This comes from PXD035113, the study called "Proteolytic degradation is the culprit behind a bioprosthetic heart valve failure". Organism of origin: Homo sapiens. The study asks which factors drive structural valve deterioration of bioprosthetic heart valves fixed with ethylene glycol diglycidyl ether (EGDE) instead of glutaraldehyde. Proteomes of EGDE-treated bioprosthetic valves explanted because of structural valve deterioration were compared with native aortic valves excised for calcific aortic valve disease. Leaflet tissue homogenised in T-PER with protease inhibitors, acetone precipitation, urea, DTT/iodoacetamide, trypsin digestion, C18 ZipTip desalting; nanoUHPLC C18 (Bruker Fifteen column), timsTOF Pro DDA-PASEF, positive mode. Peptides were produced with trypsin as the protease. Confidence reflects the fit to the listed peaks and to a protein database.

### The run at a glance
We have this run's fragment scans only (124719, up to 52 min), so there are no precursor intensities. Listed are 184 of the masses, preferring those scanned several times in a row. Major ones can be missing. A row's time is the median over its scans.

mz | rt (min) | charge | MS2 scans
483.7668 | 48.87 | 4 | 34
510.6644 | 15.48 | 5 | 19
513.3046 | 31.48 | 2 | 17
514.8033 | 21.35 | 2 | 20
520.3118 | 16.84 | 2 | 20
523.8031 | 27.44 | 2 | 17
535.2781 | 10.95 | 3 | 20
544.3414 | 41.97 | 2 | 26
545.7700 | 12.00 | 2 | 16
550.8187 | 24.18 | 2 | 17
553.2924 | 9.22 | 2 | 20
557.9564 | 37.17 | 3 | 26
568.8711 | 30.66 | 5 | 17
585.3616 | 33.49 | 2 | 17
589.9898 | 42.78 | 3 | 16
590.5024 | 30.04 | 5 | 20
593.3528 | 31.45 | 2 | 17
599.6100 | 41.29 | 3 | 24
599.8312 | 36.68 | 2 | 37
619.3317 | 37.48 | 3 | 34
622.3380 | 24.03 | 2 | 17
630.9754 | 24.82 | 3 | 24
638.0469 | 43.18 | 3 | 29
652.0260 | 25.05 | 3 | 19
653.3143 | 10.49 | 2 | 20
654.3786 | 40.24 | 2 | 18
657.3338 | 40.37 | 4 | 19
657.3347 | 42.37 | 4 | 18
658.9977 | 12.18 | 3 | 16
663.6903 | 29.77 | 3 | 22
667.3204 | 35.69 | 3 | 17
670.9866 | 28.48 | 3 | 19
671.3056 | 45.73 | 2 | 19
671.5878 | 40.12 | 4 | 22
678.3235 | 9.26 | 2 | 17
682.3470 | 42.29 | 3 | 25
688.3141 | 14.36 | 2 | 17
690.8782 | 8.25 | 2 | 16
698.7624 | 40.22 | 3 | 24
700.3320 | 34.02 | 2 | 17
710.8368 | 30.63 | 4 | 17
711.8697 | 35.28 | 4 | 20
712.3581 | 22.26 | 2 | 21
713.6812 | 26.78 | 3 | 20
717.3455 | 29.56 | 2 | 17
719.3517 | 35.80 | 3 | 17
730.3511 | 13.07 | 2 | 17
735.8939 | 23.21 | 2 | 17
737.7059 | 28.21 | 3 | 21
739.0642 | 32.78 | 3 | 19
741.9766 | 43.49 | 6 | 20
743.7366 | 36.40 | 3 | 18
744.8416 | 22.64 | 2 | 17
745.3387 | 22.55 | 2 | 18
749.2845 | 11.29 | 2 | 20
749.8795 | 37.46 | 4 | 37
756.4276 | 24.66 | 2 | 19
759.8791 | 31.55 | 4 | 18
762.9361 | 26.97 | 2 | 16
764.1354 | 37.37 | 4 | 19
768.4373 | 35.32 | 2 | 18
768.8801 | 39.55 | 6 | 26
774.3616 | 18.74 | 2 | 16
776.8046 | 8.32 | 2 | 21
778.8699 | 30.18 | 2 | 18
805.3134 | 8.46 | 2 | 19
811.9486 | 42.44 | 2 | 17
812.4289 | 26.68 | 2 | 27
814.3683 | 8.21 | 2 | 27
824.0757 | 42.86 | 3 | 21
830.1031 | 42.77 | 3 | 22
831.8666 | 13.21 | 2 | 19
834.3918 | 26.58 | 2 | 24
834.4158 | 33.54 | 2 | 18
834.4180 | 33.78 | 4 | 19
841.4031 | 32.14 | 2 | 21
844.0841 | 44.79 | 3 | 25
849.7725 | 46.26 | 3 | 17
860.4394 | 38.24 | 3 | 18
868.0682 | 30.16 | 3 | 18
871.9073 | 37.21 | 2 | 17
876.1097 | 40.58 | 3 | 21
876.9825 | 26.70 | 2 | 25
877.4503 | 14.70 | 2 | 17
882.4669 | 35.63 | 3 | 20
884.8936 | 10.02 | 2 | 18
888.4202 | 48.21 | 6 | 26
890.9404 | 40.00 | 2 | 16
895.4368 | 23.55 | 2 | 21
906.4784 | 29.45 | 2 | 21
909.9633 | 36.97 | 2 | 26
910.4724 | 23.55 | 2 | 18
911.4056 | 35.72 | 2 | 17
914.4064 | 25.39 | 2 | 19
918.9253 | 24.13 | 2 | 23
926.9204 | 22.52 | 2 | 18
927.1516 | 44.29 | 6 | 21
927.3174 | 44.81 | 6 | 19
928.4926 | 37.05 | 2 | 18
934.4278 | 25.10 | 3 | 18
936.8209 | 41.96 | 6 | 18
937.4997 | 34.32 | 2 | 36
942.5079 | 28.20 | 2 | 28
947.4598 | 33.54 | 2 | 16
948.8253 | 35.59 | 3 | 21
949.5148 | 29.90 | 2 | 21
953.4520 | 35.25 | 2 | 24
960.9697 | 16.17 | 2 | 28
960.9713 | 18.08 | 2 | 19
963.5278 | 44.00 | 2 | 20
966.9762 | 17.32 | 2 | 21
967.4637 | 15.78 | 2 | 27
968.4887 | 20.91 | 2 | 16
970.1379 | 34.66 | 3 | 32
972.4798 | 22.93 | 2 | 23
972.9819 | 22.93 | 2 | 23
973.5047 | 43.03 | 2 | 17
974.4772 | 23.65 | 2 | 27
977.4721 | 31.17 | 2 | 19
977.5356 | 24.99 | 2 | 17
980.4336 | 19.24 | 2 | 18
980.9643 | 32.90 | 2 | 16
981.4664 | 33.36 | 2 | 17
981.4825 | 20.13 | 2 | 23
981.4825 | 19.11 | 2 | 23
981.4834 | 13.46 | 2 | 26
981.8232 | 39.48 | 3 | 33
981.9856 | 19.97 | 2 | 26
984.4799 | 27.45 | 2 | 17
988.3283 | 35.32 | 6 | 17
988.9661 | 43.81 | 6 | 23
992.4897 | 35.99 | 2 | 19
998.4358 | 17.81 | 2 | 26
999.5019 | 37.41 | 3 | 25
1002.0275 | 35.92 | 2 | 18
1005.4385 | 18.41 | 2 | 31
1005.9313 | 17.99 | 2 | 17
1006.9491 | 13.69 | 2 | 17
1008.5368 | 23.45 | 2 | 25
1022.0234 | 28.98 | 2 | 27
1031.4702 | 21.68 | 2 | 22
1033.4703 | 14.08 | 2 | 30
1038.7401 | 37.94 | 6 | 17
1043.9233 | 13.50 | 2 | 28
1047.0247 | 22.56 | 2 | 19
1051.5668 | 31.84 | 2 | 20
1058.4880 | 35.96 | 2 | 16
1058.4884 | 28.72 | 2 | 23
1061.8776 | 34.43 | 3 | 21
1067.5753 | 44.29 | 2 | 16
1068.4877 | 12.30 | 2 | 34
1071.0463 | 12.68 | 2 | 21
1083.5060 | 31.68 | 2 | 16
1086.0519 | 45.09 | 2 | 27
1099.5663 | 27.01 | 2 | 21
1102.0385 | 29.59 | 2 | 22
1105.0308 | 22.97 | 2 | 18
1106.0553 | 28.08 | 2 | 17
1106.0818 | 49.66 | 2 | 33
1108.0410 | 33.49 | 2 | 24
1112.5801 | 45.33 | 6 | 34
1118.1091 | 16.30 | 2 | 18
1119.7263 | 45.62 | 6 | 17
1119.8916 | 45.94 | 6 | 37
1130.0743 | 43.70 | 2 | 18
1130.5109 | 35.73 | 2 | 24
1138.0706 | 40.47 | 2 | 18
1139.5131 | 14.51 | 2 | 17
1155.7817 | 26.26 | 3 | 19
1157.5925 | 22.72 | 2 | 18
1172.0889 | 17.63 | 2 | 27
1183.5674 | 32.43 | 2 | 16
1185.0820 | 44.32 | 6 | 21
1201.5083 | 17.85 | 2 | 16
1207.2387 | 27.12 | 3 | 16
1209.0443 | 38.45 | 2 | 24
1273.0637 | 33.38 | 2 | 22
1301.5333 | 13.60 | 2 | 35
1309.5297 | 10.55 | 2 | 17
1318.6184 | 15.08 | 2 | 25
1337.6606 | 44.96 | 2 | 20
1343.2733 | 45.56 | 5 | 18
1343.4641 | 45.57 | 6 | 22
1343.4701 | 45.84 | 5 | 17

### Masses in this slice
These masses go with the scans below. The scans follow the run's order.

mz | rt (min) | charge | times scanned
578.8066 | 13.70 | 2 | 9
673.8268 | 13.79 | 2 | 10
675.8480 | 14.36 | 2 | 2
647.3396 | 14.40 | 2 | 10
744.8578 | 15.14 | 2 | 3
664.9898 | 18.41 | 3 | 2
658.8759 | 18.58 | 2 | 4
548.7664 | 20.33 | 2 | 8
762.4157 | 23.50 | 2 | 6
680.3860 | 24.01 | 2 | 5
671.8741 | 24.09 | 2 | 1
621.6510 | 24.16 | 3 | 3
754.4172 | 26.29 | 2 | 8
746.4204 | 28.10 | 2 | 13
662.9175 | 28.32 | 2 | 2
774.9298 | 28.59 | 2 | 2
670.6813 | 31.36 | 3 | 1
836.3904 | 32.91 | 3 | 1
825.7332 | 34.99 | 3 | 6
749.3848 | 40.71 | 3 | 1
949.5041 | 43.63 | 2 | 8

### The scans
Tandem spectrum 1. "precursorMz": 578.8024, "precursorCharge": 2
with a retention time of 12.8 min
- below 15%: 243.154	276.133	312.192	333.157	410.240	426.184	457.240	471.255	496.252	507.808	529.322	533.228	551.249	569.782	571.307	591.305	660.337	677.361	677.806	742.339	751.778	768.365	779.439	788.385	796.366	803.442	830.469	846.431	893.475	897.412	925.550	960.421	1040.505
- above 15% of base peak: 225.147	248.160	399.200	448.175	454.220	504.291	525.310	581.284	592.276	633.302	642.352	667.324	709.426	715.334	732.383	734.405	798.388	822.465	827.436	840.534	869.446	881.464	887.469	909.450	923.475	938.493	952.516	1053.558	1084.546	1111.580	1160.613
Fragment assignments:
- y2, 248.160
- b2, 276.133
- b3, 333.157
- b6, 633.302
- y6, 709.426
- a7, 768.365
- b7, 796.366
- y8, 881.464
- b8, 909.450
- y9, 952.516
Top hit: [Carbamidomethyl]-FAGDKGYLTK
How sure: probable, 85%
Also possible: anything else (outside chance, 15%)

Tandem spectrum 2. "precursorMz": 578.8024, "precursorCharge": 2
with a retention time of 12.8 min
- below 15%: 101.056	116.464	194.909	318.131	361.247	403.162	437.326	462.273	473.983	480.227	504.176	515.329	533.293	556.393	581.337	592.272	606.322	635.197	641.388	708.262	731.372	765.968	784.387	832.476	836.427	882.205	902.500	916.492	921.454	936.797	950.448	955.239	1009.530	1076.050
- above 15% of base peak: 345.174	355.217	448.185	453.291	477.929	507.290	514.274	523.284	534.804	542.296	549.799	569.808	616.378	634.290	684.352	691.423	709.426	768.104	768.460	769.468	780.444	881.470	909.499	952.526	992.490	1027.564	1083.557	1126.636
Fragment assignments:
- y6 2+, 355.217
- y3, 361.247
- b4, 448.185
- internal-KGYL, 462.273
- y4-NH3, 507.290
- precursor-H2O 2+, 569.808
- y5, 581.337
- y6-H2O, 691.423
- y6, 709.426
- y8, 881.470
- y9, 952.526
- b9-H2O, 992.490
Top hit: [Carbamidomethyl]-FAGDKGYLTK
How sure: outside chance, 30%
Also possible: anything else (favoured, 70%)

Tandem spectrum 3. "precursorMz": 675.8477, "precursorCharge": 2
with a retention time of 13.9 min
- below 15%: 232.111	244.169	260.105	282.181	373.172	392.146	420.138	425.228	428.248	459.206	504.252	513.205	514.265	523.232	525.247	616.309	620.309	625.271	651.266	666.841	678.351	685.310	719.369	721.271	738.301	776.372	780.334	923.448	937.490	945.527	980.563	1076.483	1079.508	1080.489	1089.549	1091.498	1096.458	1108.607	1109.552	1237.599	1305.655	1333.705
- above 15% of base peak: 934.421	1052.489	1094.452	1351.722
Fragment assignments:
- b2-NH3, 282.181
- y3-H2O, 373.172
- b3, 428.248
- precursor-H2O 2+, 666.841
- y7, 776.372
- y8, 923.448
- y9, 1052.489
- b9, 1089.549
- y10, 1237.599
Top hit: LK[Carbamidomethyl]EFGNTLEDK
How sure: uncertain, 60%
Also possible: [Carbamidomethyl]-LKEFGNTLEDK (outside chance, 10%); anything else (outside chance, 30%)
The fragments leave the site open.

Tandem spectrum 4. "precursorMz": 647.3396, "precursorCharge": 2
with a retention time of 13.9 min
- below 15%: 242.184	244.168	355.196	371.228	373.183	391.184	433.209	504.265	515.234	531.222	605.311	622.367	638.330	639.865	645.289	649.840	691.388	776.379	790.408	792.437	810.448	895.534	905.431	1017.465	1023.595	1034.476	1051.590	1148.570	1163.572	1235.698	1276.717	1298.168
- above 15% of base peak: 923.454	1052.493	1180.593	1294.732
Fragment assignments:
- b2, 242.184
- b3, 371.228
- y3, 391.184
- y4, 504.265
- y5, 605.311
- precursor-H2O 2+, 638.330
- y7, 776.379
- b7, 790.408
- y8-H2O, 905.431
- y8, 923.454
- y9-H2O, 1034.476
- y9, 1052.493
- y10-NH3, 1163.572
- y10, 1180.593
Top hit: LKEFGNTLEDK
How sure: secure, 99%

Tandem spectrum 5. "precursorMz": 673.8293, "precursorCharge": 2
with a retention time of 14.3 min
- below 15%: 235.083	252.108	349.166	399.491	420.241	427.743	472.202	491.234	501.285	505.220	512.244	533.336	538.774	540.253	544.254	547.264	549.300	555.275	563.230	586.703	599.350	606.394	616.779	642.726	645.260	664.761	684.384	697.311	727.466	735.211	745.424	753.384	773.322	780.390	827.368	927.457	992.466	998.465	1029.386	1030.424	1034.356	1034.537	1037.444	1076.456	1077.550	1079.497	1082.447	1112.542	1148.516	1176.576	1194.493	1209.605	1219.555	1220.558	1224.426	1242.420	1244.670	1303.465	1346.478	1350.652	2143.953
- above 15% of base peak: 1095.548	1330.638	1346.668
Fragment assignments:
- b2-NH3, 235.083
- b2, 252.108
- b3, 349.166
- y4, 420.241
- y9-NH3 2+, 491.234
- y5, 533.336
- internal-PAFC[Carbamidomethyl]S, 563.230
- y7, 780.390
- y8, 927.457
- b9, 998.465
- y10-H2O, 1077.550
- y10, 1095.548
- y11, 1209.605
Top hit: HNPAFC[Carbamidomethyl]SLATTK
How sure: secure, 99%

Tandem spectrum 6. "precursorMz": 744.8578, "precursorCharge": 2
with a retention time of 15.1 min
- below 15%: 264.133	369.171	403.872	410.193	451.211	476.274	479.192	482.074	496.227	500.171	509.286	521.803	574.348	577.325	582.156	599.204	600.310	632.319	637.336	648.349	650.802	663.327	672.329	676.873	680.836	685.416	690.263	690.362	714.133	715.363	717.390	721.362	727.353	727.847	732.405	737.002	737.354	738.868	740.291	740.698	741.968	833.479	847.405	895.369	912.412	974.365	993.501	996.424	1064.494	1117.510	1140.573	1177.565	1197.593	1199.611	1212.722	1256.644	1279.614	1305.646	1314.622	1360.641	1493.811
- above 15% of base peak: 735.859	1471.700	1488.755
Fragment assignments:
- a2, 264.133
- y4, 476.274
- b4-NH3, 479.192
- b4, 496.227
- y5, 577.325
- y6, 648.349
- y11-NH3 2+, 672.329
- y11 2+, 680.836
- precursor-H2O 2+, 735.859
- y7, 833.479
- b7-NH3, 895.369
- b7, 912.412
- y8, 993.501
- b8-NH3, 996.424
- y9, 1140.573
- y10, 1197.593
- y11, 1360.641
Top hit: QYGFC[Carbamidomethyl]K[Carbamidomethyl]ATLSEK
How sure: probable, 90%

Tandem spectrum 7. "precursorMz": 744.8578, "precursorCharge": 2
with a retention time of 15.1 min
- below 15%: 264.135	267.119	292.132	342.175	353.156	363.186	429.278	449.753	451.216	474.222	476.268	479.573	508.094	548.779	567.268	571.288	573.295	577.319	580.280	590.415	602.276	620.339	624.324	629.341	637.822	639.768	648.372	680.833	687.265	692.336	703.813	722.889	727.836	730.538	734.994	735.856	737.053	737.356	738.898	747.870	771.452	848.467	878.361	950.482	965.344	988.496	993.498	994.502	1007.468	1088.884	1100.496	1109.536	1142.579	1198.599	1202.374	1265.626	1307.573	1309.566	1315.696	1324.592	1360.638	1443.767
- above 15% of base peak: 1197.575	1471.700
The same precursor as scan 6 and at about the same time. The peaks in common include that scan's y4, y5, y8, y10, y11 and y11 2+.
Fragment assignments:
- a2, 264.135
- b2, 292.132
- y3, 363.186
- y4, 476.268
- y5, 577.319
- y11 2+, 680.833
- precursor-H2O 2+, 735.856
- y8, 993.498
- y10, 1197.575
- b11-H2O, 1324.592
- y11, 1360.638
Top hit: QYGFC[Carbamidomethyl]K[Carbamidomethyl]ATLSEK
How sure: favoured, 70%
Also possible: anything else (outside chance, 30%)

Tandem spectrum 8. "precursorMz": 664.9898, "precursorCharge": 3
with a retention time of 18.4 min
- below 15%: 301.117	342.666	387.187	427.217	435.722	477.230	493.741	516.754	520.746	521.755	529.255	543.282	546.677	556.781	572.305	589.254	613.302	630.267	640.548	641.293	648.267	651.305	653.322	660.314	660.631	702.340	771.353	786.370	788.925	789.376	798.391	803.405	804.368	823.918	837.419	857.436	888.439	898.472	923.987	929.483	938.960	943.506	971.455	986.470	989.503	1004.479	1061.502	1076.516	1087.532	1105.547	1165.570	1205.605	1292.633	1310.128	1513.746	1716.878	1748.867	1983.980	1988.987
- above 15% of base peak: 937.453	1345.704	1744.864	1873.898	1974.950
Fragment assignments:
- b6-H2O 2+, 342.666
- b8-H2O 2+, 435.722
- y9-H2O 2+, 493.741
- b5, 589.254
- y6-H2O, 630.267
- y6, 648.267
- b6, 702.340
- b7-H2O, 771.353
- y7-H2O, 786.370
- b7, 789.376
- y7, 804.368
- b15 2+, 837.419
- b8, 888.439
- b17 2+, 937.453
- y9-H2O, 986.470
- b9, 989.503
- y9, 1004.479
- b10, 1076.516
- y10-H2O, 1087.532
- y10, 1105.547
- b12, 1345.704
- a16, 1716.878
- b16, 1744.864
- b17, 1873.898
Top hit: C[Carbamidomethyl]RGQSISVTSIRPC[Carbamidomethyl]AAET
How sure: secure, 99%

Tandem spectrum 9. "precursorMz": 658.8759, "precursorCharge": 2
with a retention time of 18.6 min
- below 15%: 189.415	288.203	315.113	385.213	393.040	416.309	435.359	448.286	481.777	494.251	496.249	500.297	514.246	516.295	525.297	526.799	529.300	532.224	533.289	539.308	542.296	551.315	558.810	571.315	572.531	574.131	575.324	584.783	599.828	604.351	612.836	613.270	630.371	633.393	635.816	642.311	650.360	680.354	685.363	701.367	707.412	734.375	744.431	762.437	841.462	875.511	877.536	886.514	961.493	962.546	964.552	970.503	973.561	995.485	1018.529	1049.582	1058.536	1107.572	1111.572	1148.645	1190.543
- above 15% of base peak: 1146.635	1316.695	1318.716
Fragment assignments:
- y8 2+, 481.777
- internal-PSSIE, 514.246
- y9-H2O 2+, 516.295
- y9 2+, 525.297
- internal-IEK[Carbamidomethyl]T, 529.300
- b10 2+, 542.296
- y11 2+, 630.371
- y5, 633.393
- precursor-NH3 2+, 650.360
- y6-H2O, 744.431
- y6, 762.437
- y7, 875.511
- y8, 962.546
- b9, 970.503
- y9, 1049.582
- y10, 1146.635
Top hit: GLPSSIEK[Carbamidomethyl]TISK
How sure: favoured, 70%
Also possible: anything else (outside chance, 30%)

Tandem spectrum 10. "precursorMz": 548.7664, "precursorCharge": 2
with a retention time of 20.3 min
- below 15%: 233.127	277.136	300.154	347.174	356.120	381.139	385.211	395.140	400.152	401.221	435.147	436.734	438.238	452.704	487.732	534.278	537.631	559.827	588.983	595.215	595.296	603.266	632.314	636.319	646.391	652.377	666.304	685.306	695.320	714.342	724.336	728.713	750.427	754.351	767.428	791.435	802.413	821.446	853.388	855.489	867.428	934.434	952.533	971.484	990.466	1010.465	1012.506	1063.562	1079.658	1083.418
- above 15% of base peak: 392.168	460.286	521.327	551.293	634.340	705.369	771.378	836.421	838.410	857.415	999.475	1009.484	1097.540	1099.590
Fragment assignments:
- a2, 233.127
- b3, 392.168
- y5, 634.340
- y6, 705.369
- y7, 836.421
- y8, 999.475
Top hit: PYMASLQMR
How sure: secure, 98%

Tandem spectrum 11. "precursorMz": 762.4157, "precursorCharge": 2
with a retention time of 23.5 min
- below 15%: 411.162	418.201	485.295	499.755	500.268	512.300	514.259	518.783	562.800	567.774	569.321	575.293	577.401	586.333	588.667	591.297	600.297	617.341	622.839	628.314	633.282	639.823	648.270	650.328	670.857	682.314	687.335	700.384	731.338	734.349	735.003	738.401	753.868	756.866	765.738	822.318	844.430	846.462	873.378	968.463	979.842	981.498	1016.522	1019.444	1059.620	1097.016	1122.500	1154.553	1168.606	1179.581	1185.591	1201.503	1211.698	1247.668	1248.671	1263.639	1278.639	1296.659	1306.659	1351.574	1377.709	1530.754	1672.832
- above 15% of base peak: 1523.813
Fragment assignments:
- b9-H2O 2+, 499.755
- b11 2+, 639.823
- b6, 731.338
- b7, 844.430
- b9, 1016.522
- b10, 1179.581
- b11, 1278.639
- y11, 1296.659
- b12, 1377.709
- precursor, 1523.813
Top hit: RAPSTW[Dioxidation]LTAYVVK
How sure: outside chance, 35%
Also possible: anything else (favoured, 65%)

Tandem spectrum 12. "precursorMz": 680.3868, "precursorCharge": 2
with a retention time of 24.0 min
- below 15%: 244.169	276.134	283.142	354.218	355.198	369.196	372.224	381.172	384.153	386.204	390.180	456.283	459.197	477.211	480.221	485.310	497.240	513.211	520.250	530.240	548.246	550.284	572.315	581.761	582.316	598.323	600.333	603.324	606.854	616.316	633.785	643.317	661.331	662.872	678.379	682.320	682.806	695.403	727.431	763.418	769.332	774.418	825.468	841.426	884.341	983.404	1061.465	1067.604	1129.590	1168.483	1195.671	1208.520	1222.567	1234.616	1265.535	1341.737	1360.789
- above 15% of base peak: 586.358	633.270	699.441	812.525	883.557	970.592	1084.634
Fragment assignments:
- y2, 244.169
- b2, 276.134
- y3-NH3, 355.198
- y3, 372.224
- internal-NSAI, 386.204
- b3, 390.180
- internal-LTIQ, 456.283
- b4-H2O, 459.197
- b4, 477.211
- y4, 485.310
- a5, 520.250
- b5-H2O, 530.240
- b5, 548.246
- y5, 586.358
- y11 2+, 606.854
- b6-H2O, 643.317
- b6, 661.331
- y6, 699.441
- b7, 774.418
- y7, 812.525
- y8, 883.557
- y9, 970.592
- y10-NH3, 1067.604
- y10, 1084.634
- y11-NH3, 1195.671
Top hit: FQNSAILTIQPK
How sure: secure, 99%

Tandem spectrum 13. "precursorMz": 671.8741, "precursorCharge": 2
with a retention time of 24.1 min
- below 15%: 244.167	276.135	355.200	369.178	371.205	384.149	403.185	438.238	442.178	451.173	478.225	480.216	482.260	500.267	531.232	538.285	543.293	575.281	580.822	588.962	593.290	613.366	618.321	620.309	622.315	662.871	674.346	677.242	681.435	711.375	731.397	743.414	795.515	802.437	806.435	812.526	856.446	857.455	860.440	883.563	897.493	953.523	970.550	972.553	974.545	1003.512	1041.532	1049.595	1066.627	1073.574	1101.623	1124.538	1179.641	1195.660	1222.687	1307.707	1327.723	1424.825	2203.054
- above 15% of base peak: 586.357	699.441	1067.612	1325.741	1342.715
Compared with scan 12, the neutral mass is about 17.03 Da lighter. The peaks in common include scan 12's b2, y2, y5, y6, y7 and y8. Moved by the same mass: that scan's y10 to 1067.612.
Fragment assignments:
- y2, 244.167
- b2, 276.135
- y3-NH3, 355.200
- internal-N[Ammonia-loss]SAI, 369.178
- internal-QN[Ammonia-loss]SA, 384.149
- b4-H2O, 442.178
- y5, 586.357
- precursor-H2O 2+, 662.871
- y6-H2O, 681.435
- y6, 699.441
- y7, 812.526
- y8, 883.563
- y10-H2O, 1049.595
- y10, 1067.612
- y11, 1195.660
Top hit: FQN[Ammonia-loss]SAILTIQPK
How sure: favoured, 75%
Also possible: anything else (outside chance, 25%)

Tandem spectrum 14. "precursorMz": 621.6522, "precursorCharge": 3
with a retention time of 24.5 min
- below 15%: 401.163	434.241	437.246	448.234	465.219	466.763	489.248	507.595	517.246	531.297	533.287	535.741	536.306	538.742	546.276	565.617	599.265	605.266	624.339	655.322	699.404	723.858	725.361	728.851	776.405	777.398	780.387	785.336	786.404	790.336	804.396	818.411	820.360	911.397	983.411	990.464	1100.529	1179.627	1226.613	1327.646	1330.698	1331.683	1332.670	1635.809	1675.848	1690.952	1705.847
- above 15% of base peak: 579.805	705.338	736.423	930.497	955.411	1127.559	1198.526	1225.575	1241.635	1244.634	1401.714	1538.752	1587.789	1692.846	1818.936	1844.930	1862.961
Fragment assignments:
- y7 2+, 437.246
- b5, 533.287
- y4, 536.306
- y10 2+, 579.805
- b13-H2O 2+, 655.322
- b7, 705.338
- b14-H2O 2+, 728.851
- y6, 736.423
- a8, 776.405
- b8-H2O, 786.404
- b8, 804.396
- y15 2+, 818.411
- y8, 930.497
- b10, 990.464
- b13, 1327.646
- y13, 1401.714
- y14, 1538.752
- b15, 1587.789
- y15, 1635.809
- y16, 1692.846
Top hit: [Carbamidomethyl]-LGPHAGDVEGHLSFLEK
How sure: favoured, 70%
Also possible: LGPH[Carbamidomethyl]AGDVEGHLSFLEK (outside chance, 5%); anything else (outside chance, 25%)
The fragments leave the site open.

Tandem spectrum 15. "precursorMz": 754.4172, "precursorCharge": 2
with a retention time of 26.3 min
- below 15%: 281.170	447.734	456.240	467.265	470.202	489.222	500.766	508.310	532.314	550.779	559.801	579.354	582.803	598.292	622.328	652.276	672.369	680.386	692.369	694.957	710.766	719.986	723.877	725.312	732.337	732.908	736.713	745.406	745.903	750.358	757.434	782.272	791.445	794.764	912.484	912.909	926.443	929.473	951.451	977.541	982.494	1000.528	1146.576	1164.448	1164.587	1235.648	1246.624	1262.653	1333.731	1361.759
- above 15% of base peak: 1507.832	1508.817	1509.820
Fragment assignments:
- b8-H2O 2+, 456.240
- b9 2+, 500.766
- y4, 508.310
- y5, 579.354
- b12-H2O 2+, 672.369
- y6, 680.386
- precursor-H2O 2+, 745.406
- precursor-NH3 2+, 745.903
- b8, 929.473
- y8-H2O, 977.541
- b9-H2O, 982.494
- b9, 1000.528
- b10-NH3, 1146.576
- b11, 1262.653
- y12-H2O, 1333.731
- precursor, 1507.832
Top hit: RAPSTW[Oxidation]LTAYVVK
How sure: outside chance, 30%
Also possible: RAP[Oxidation]STWLTAYVVK (outside chance, 10%); anything else (uncertain, 60%)
The fragments leave the site open.

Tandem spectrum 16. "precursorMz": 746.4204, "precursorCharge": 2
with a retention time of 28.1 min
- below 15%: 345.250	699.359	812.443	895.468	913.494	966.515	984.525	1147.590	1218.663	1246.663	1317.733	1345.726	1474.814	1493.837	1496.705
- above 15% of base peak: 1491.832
Fragment assignments:
- y3, 345.250
- b6, 699.359
- b7, 812.443
- b8, 913.494
- b9-H2O, 966.515
- b9, 984.525
- b10, 1147.590
- a11, 1218.663
- b11, 1246.663
- y12-H2O, 1317.733
- b12, 1345.726
- precursor, 1491.832
Top hit: RAPSTWLTAYVVK
How sure: secure, 99%

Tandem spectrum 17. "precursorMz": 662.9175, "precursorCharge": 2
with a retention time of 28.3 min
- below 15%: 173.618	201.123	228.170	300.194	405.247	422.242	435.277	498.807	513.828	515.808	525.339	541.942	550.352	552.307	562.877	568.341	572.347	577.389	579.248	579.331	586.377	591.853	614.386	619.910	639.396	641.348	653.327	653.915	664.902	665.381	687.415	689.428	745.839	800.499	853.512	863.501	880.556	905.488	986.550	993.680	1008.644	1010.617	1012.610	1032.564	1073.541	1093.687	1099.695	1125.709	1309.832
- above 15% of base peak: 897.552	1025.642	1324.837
Fragment assignments:
- b2, 201.123
- internal-VK, 228.170
- b3, 300.194
- b5, 525.339
- precursor-H2O 2+, 653.915
- y6, 687.415
- y7, 800.499
- y8, 897.552
- y9, 1025.642
- b10, 1093.687
- precursor, 1324.837
Top hit: SLVKPITQLLGR
How sure: secure, 99%

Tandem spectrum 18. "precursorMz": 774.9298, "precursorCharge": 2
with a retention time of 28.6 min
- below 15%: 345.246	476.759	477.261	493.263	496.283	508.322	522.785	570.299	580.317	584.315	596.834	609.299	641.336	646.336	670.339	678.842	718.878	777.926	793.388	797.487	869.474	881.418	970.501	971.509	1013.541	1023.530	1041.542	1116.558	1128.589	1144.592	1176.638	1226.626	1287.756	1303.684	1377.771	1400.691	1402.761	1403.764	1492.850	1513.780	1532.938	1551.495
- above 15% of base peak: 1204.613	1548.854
Fragment assignments:
- y3, 345.246
- b8-H2O 2+, 476.759
- b8-H2O 2+ M+1, 477.261
- y4, 508.322
- b5, 570.299
- y10 2+, 584.315
- b7, 869.474
- b8, 970.501
- b8 M+1, 971.509
- b9-H2O, 1023.530
- b9, 1041.542
- b10, 1204.613
- b11, 1303.684
- b12, 1402.761
- b12 M+1, 1403.764
- precursor, 1548.854
Top hit: [Carbamidomethyl]-RAPSTWLTAYVVK
How sure: uncertain, 50%
Also possible: anything else (uncertain, 50%)

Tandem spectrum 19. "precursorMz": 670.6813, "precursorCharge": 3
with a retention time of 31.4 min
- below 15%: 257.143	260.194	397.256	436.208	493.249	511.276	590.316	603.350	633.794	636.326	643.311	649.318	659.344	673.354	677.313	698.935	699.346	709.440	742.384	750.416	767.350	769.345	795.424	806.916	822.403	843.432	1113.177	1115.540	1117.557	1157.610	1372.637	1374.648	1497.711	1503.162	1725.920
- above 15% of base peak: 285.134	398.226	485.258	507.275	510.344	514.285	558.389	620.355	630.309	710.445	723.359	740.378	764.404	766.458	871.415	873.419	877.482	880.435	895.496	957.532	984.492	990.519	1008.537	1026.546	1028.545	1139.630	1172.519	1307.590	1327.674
Fragment assignments:
- a2, 257.143
- y2, 260.194
- b2, 285.134
- y3, 397.256
- b3, 398.226
- b8 2+, 436.208
- b4, 485.258
- y4, 510.344
- y6, 709.440
- b7, 740.378
- y7, 766.458
- y15 2+, 806.916
- b8, 871.415
- y8-H2O, 877.482
- y8, 895.496
- b9, 984.492
- y9-H2O, 1008.537
- y9, 1026.546
- b10, 1115.540
- y10, 1139.630
- y12, 1327.674
- b13, 1372.637
- y16, 1725.920
Top hit: FHISPTGMIMEGAQLHIK
How sure: secure, 99%

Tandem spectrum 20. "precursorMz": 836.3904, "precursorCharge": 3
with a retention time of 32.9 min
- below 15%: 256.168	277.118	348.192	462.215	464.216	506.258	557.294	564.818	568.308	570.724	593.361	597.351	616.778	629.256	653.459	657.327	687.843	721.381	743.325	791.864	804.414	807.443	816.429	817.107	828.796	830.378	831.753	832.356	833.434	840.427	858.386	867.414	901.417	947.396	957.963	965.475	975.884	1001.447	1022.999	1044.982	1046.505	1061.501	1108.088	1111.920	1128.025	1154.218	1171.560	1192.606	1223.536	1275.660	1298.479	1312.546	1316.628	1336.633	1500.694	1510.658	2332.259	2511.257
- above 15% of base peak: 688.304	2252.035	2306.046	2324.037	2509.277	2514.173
Fragment assignments:
- b3, 256.168
- internal-IAY, 348.192
- b5, 506.258
- precursor-H2O 3+, 830.378
- y6, 832.356
- y14 2+, 901.417
- y7, 947.396
- y15 2+, 957.963
- y16 2+, 1001.447
- y17 2+, 1044.982
- b11, 1171.560
- y9, 1223.536
- y10, 1336.633
- y18, 2252.035
- y19-NH3, 2306.046
Top hit: AIAYSSLSQSYLYIDW[Dioxidation]TDNHK
How sure: outside chance, 35%
Also possible: anything else (favoured, 65%)

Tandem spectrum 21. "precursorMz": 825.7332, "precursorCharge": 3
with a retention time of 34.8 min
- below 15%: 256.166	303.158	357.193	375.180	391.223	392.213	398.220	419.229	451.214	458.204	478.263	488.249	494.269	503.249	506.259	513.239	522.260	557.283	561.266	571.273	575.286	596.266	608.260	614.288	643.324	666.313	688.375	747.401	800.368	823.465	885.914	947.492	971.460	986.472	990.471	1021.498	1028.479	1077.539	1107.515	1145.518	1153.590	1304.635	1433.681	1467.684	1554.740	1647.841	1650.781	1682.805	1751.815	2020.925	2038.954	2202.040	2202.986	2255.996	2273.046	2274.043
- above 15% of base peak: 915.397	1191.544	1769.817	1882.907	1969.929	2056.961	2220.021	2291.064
Fragment assignments:
- b3, 256.166
- y3, 398.220
- b4, 419.229
- y7 2+, 458.204
- a5, 478.263
- b5-H2O, 488.249
- b5, 506.259
- y4, 513.239
- b6-H2O, 575.286
- y9 2+, 596.266
- y5, 614.288
- b7-H2O, 688.375
- y6, 800.368
- y7, 915.397
- y8, 1028.479
- y9, 1191.544
- y10, 1304.635
- y11, 1467.684
- y12, 1554.740
- y13, 1682.805
- y14-H2O, 1751.815
- y14, 1769.817
- y15, 1882.907
- y16, 1969.929
- y17-H2O, 2038.954
- y17, 2056.961
- y18-H2O, 2202.040
- y18-NH3, 2202.986
- y18, 2220.021
- y19-H2O, 2273.046
- y19-NH3, 2274.043
- y19, 2291.064
Top hit: AIAYSSLSQSYLYIDWTDNHK
How sure: secure, 99%

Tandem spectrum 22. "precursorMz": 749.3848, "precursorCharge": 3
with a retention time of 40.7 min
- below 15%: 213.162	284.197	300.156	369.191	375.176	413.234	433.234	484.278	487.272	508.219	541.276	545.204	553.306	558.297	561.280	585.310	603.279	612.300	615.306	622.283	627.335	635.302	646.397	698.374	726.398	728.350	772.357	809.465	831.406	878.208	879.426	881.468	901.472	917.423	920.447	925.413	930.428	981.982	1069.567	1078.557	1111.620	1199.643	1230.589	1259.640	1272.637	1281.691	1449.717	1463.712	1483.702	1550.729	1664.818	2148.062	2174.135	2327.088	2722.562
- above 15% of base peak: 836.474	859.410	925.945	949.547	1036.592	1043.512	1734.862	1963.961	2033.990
Fragment assignments:
- b2, 213.162
- b3, 284.197
- internal-ALD, 300.156
- internal-SAYW, 508.219
- y10 2+, 615.306
- y5, 635.302
- y6, 772.357
- y15-NH3 2+, 859.410
- y8, 930.428
- y17 2+, 981.982
- y9, 1043.512
- y12, 1463.712
- y13, 1550.729
- y15, 1734.862
- y18, 2033.990
Top hit: VIALDALSAYWIASHTTEER
How sure: secure, 99%

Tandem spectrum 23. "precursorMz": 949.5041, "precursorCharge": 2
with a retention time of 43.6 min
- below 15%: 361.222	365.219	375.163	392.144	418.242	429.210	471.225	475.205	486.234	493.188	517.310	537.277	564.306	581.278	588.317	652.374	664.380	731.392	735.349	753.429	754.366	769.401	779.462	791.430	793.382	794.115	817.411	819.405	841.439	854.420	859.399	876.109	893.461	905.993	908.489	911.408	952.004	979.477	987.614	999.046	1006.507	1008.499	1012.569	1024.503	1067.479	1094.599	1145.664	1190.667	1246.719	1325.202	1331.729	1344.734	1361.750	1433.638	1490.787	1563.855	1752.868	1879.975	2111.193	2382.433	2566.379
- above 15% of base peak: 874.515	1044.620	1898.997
Fragment assignments:
- y3, 361.222
- internal-FED, 392.144
- y4, 418.242
- y5, 517.310
- b4, 537.277
- y6, 664.380
- b6-H2O, 735.349
- y8, 874.515
- b8, 911.408
- y9, 987.614
- b9-H2O, 1006.507
- b9, 1024.503
- y10, 1044.620
- y11, 1145.664
- y12, 1246.719
- y13-NH3, 1344.734
- y13, 1361.750
- y14, 1490.787
Top hit: FIFEDTTGLPLFVGSVR
How sure: secure, 99%

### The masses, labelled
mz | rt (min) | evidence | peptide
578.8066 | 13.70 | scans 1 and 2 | [Carbamidomethyl]-FAGDKGYLTK
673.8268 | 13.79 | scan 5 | HNPAFC[Carbamidomethyl]SLATTK
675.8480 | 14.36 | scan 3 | LK[Carbamidomethyl]EFGNTLEDK (uncertain)
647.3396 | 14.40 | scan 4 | LKEFGNTLEDK
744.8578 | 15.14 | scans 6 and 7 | QYGFC[Carbamidomethyl]K[Carbamidomethyl]ATLSEK
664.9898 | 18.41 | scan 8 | C[Carbamidomethyl]RGQSISVTSIRPC[Carbamidomethyl]AAET
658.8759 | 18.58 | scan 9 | GLPSSIEK[Carbamidomethyl]TISK (uncertain)
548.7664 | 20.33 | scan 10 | PYMASLQMR
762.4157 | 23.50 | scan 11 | RAPSTW[Dioxidation]LTAYVVK (only a guess)
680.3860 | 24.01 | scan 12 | FQNSAILTIQPK
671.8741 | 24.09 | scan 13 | FQN[Ammonia-loss]SAILTIQPK (uncertain)
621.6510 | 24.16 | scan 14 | [Carbamidomethyl]-LGPHAGDVEGHLSFLEK (uncertain)
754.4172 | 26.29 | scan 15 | RAPSTW[Oxidation]LTAYVVK (only a guess)
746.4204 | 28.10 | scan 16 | RAPSTWLTAYVVK
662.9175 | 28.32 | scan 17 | SLVKPITQLLGR
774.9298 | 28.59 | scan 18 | [Carbamidomethyl]-RAPSTWLTAYVVK (only a guess)
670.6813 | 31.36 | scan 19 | FHISPTGMIMEGAQLHIK
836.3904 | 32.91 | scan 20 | AIAYSSLSQSYLYIDW[Dioxidation]TDNHK (only a guess)
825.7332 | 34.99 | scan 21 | AIAYSSLSQSYLYIDWTDNHK
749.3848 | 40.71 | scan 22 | VIALDALSAYWIASHTTEER
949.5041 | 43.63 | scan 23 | FIFEDTTGLPLFVGSVR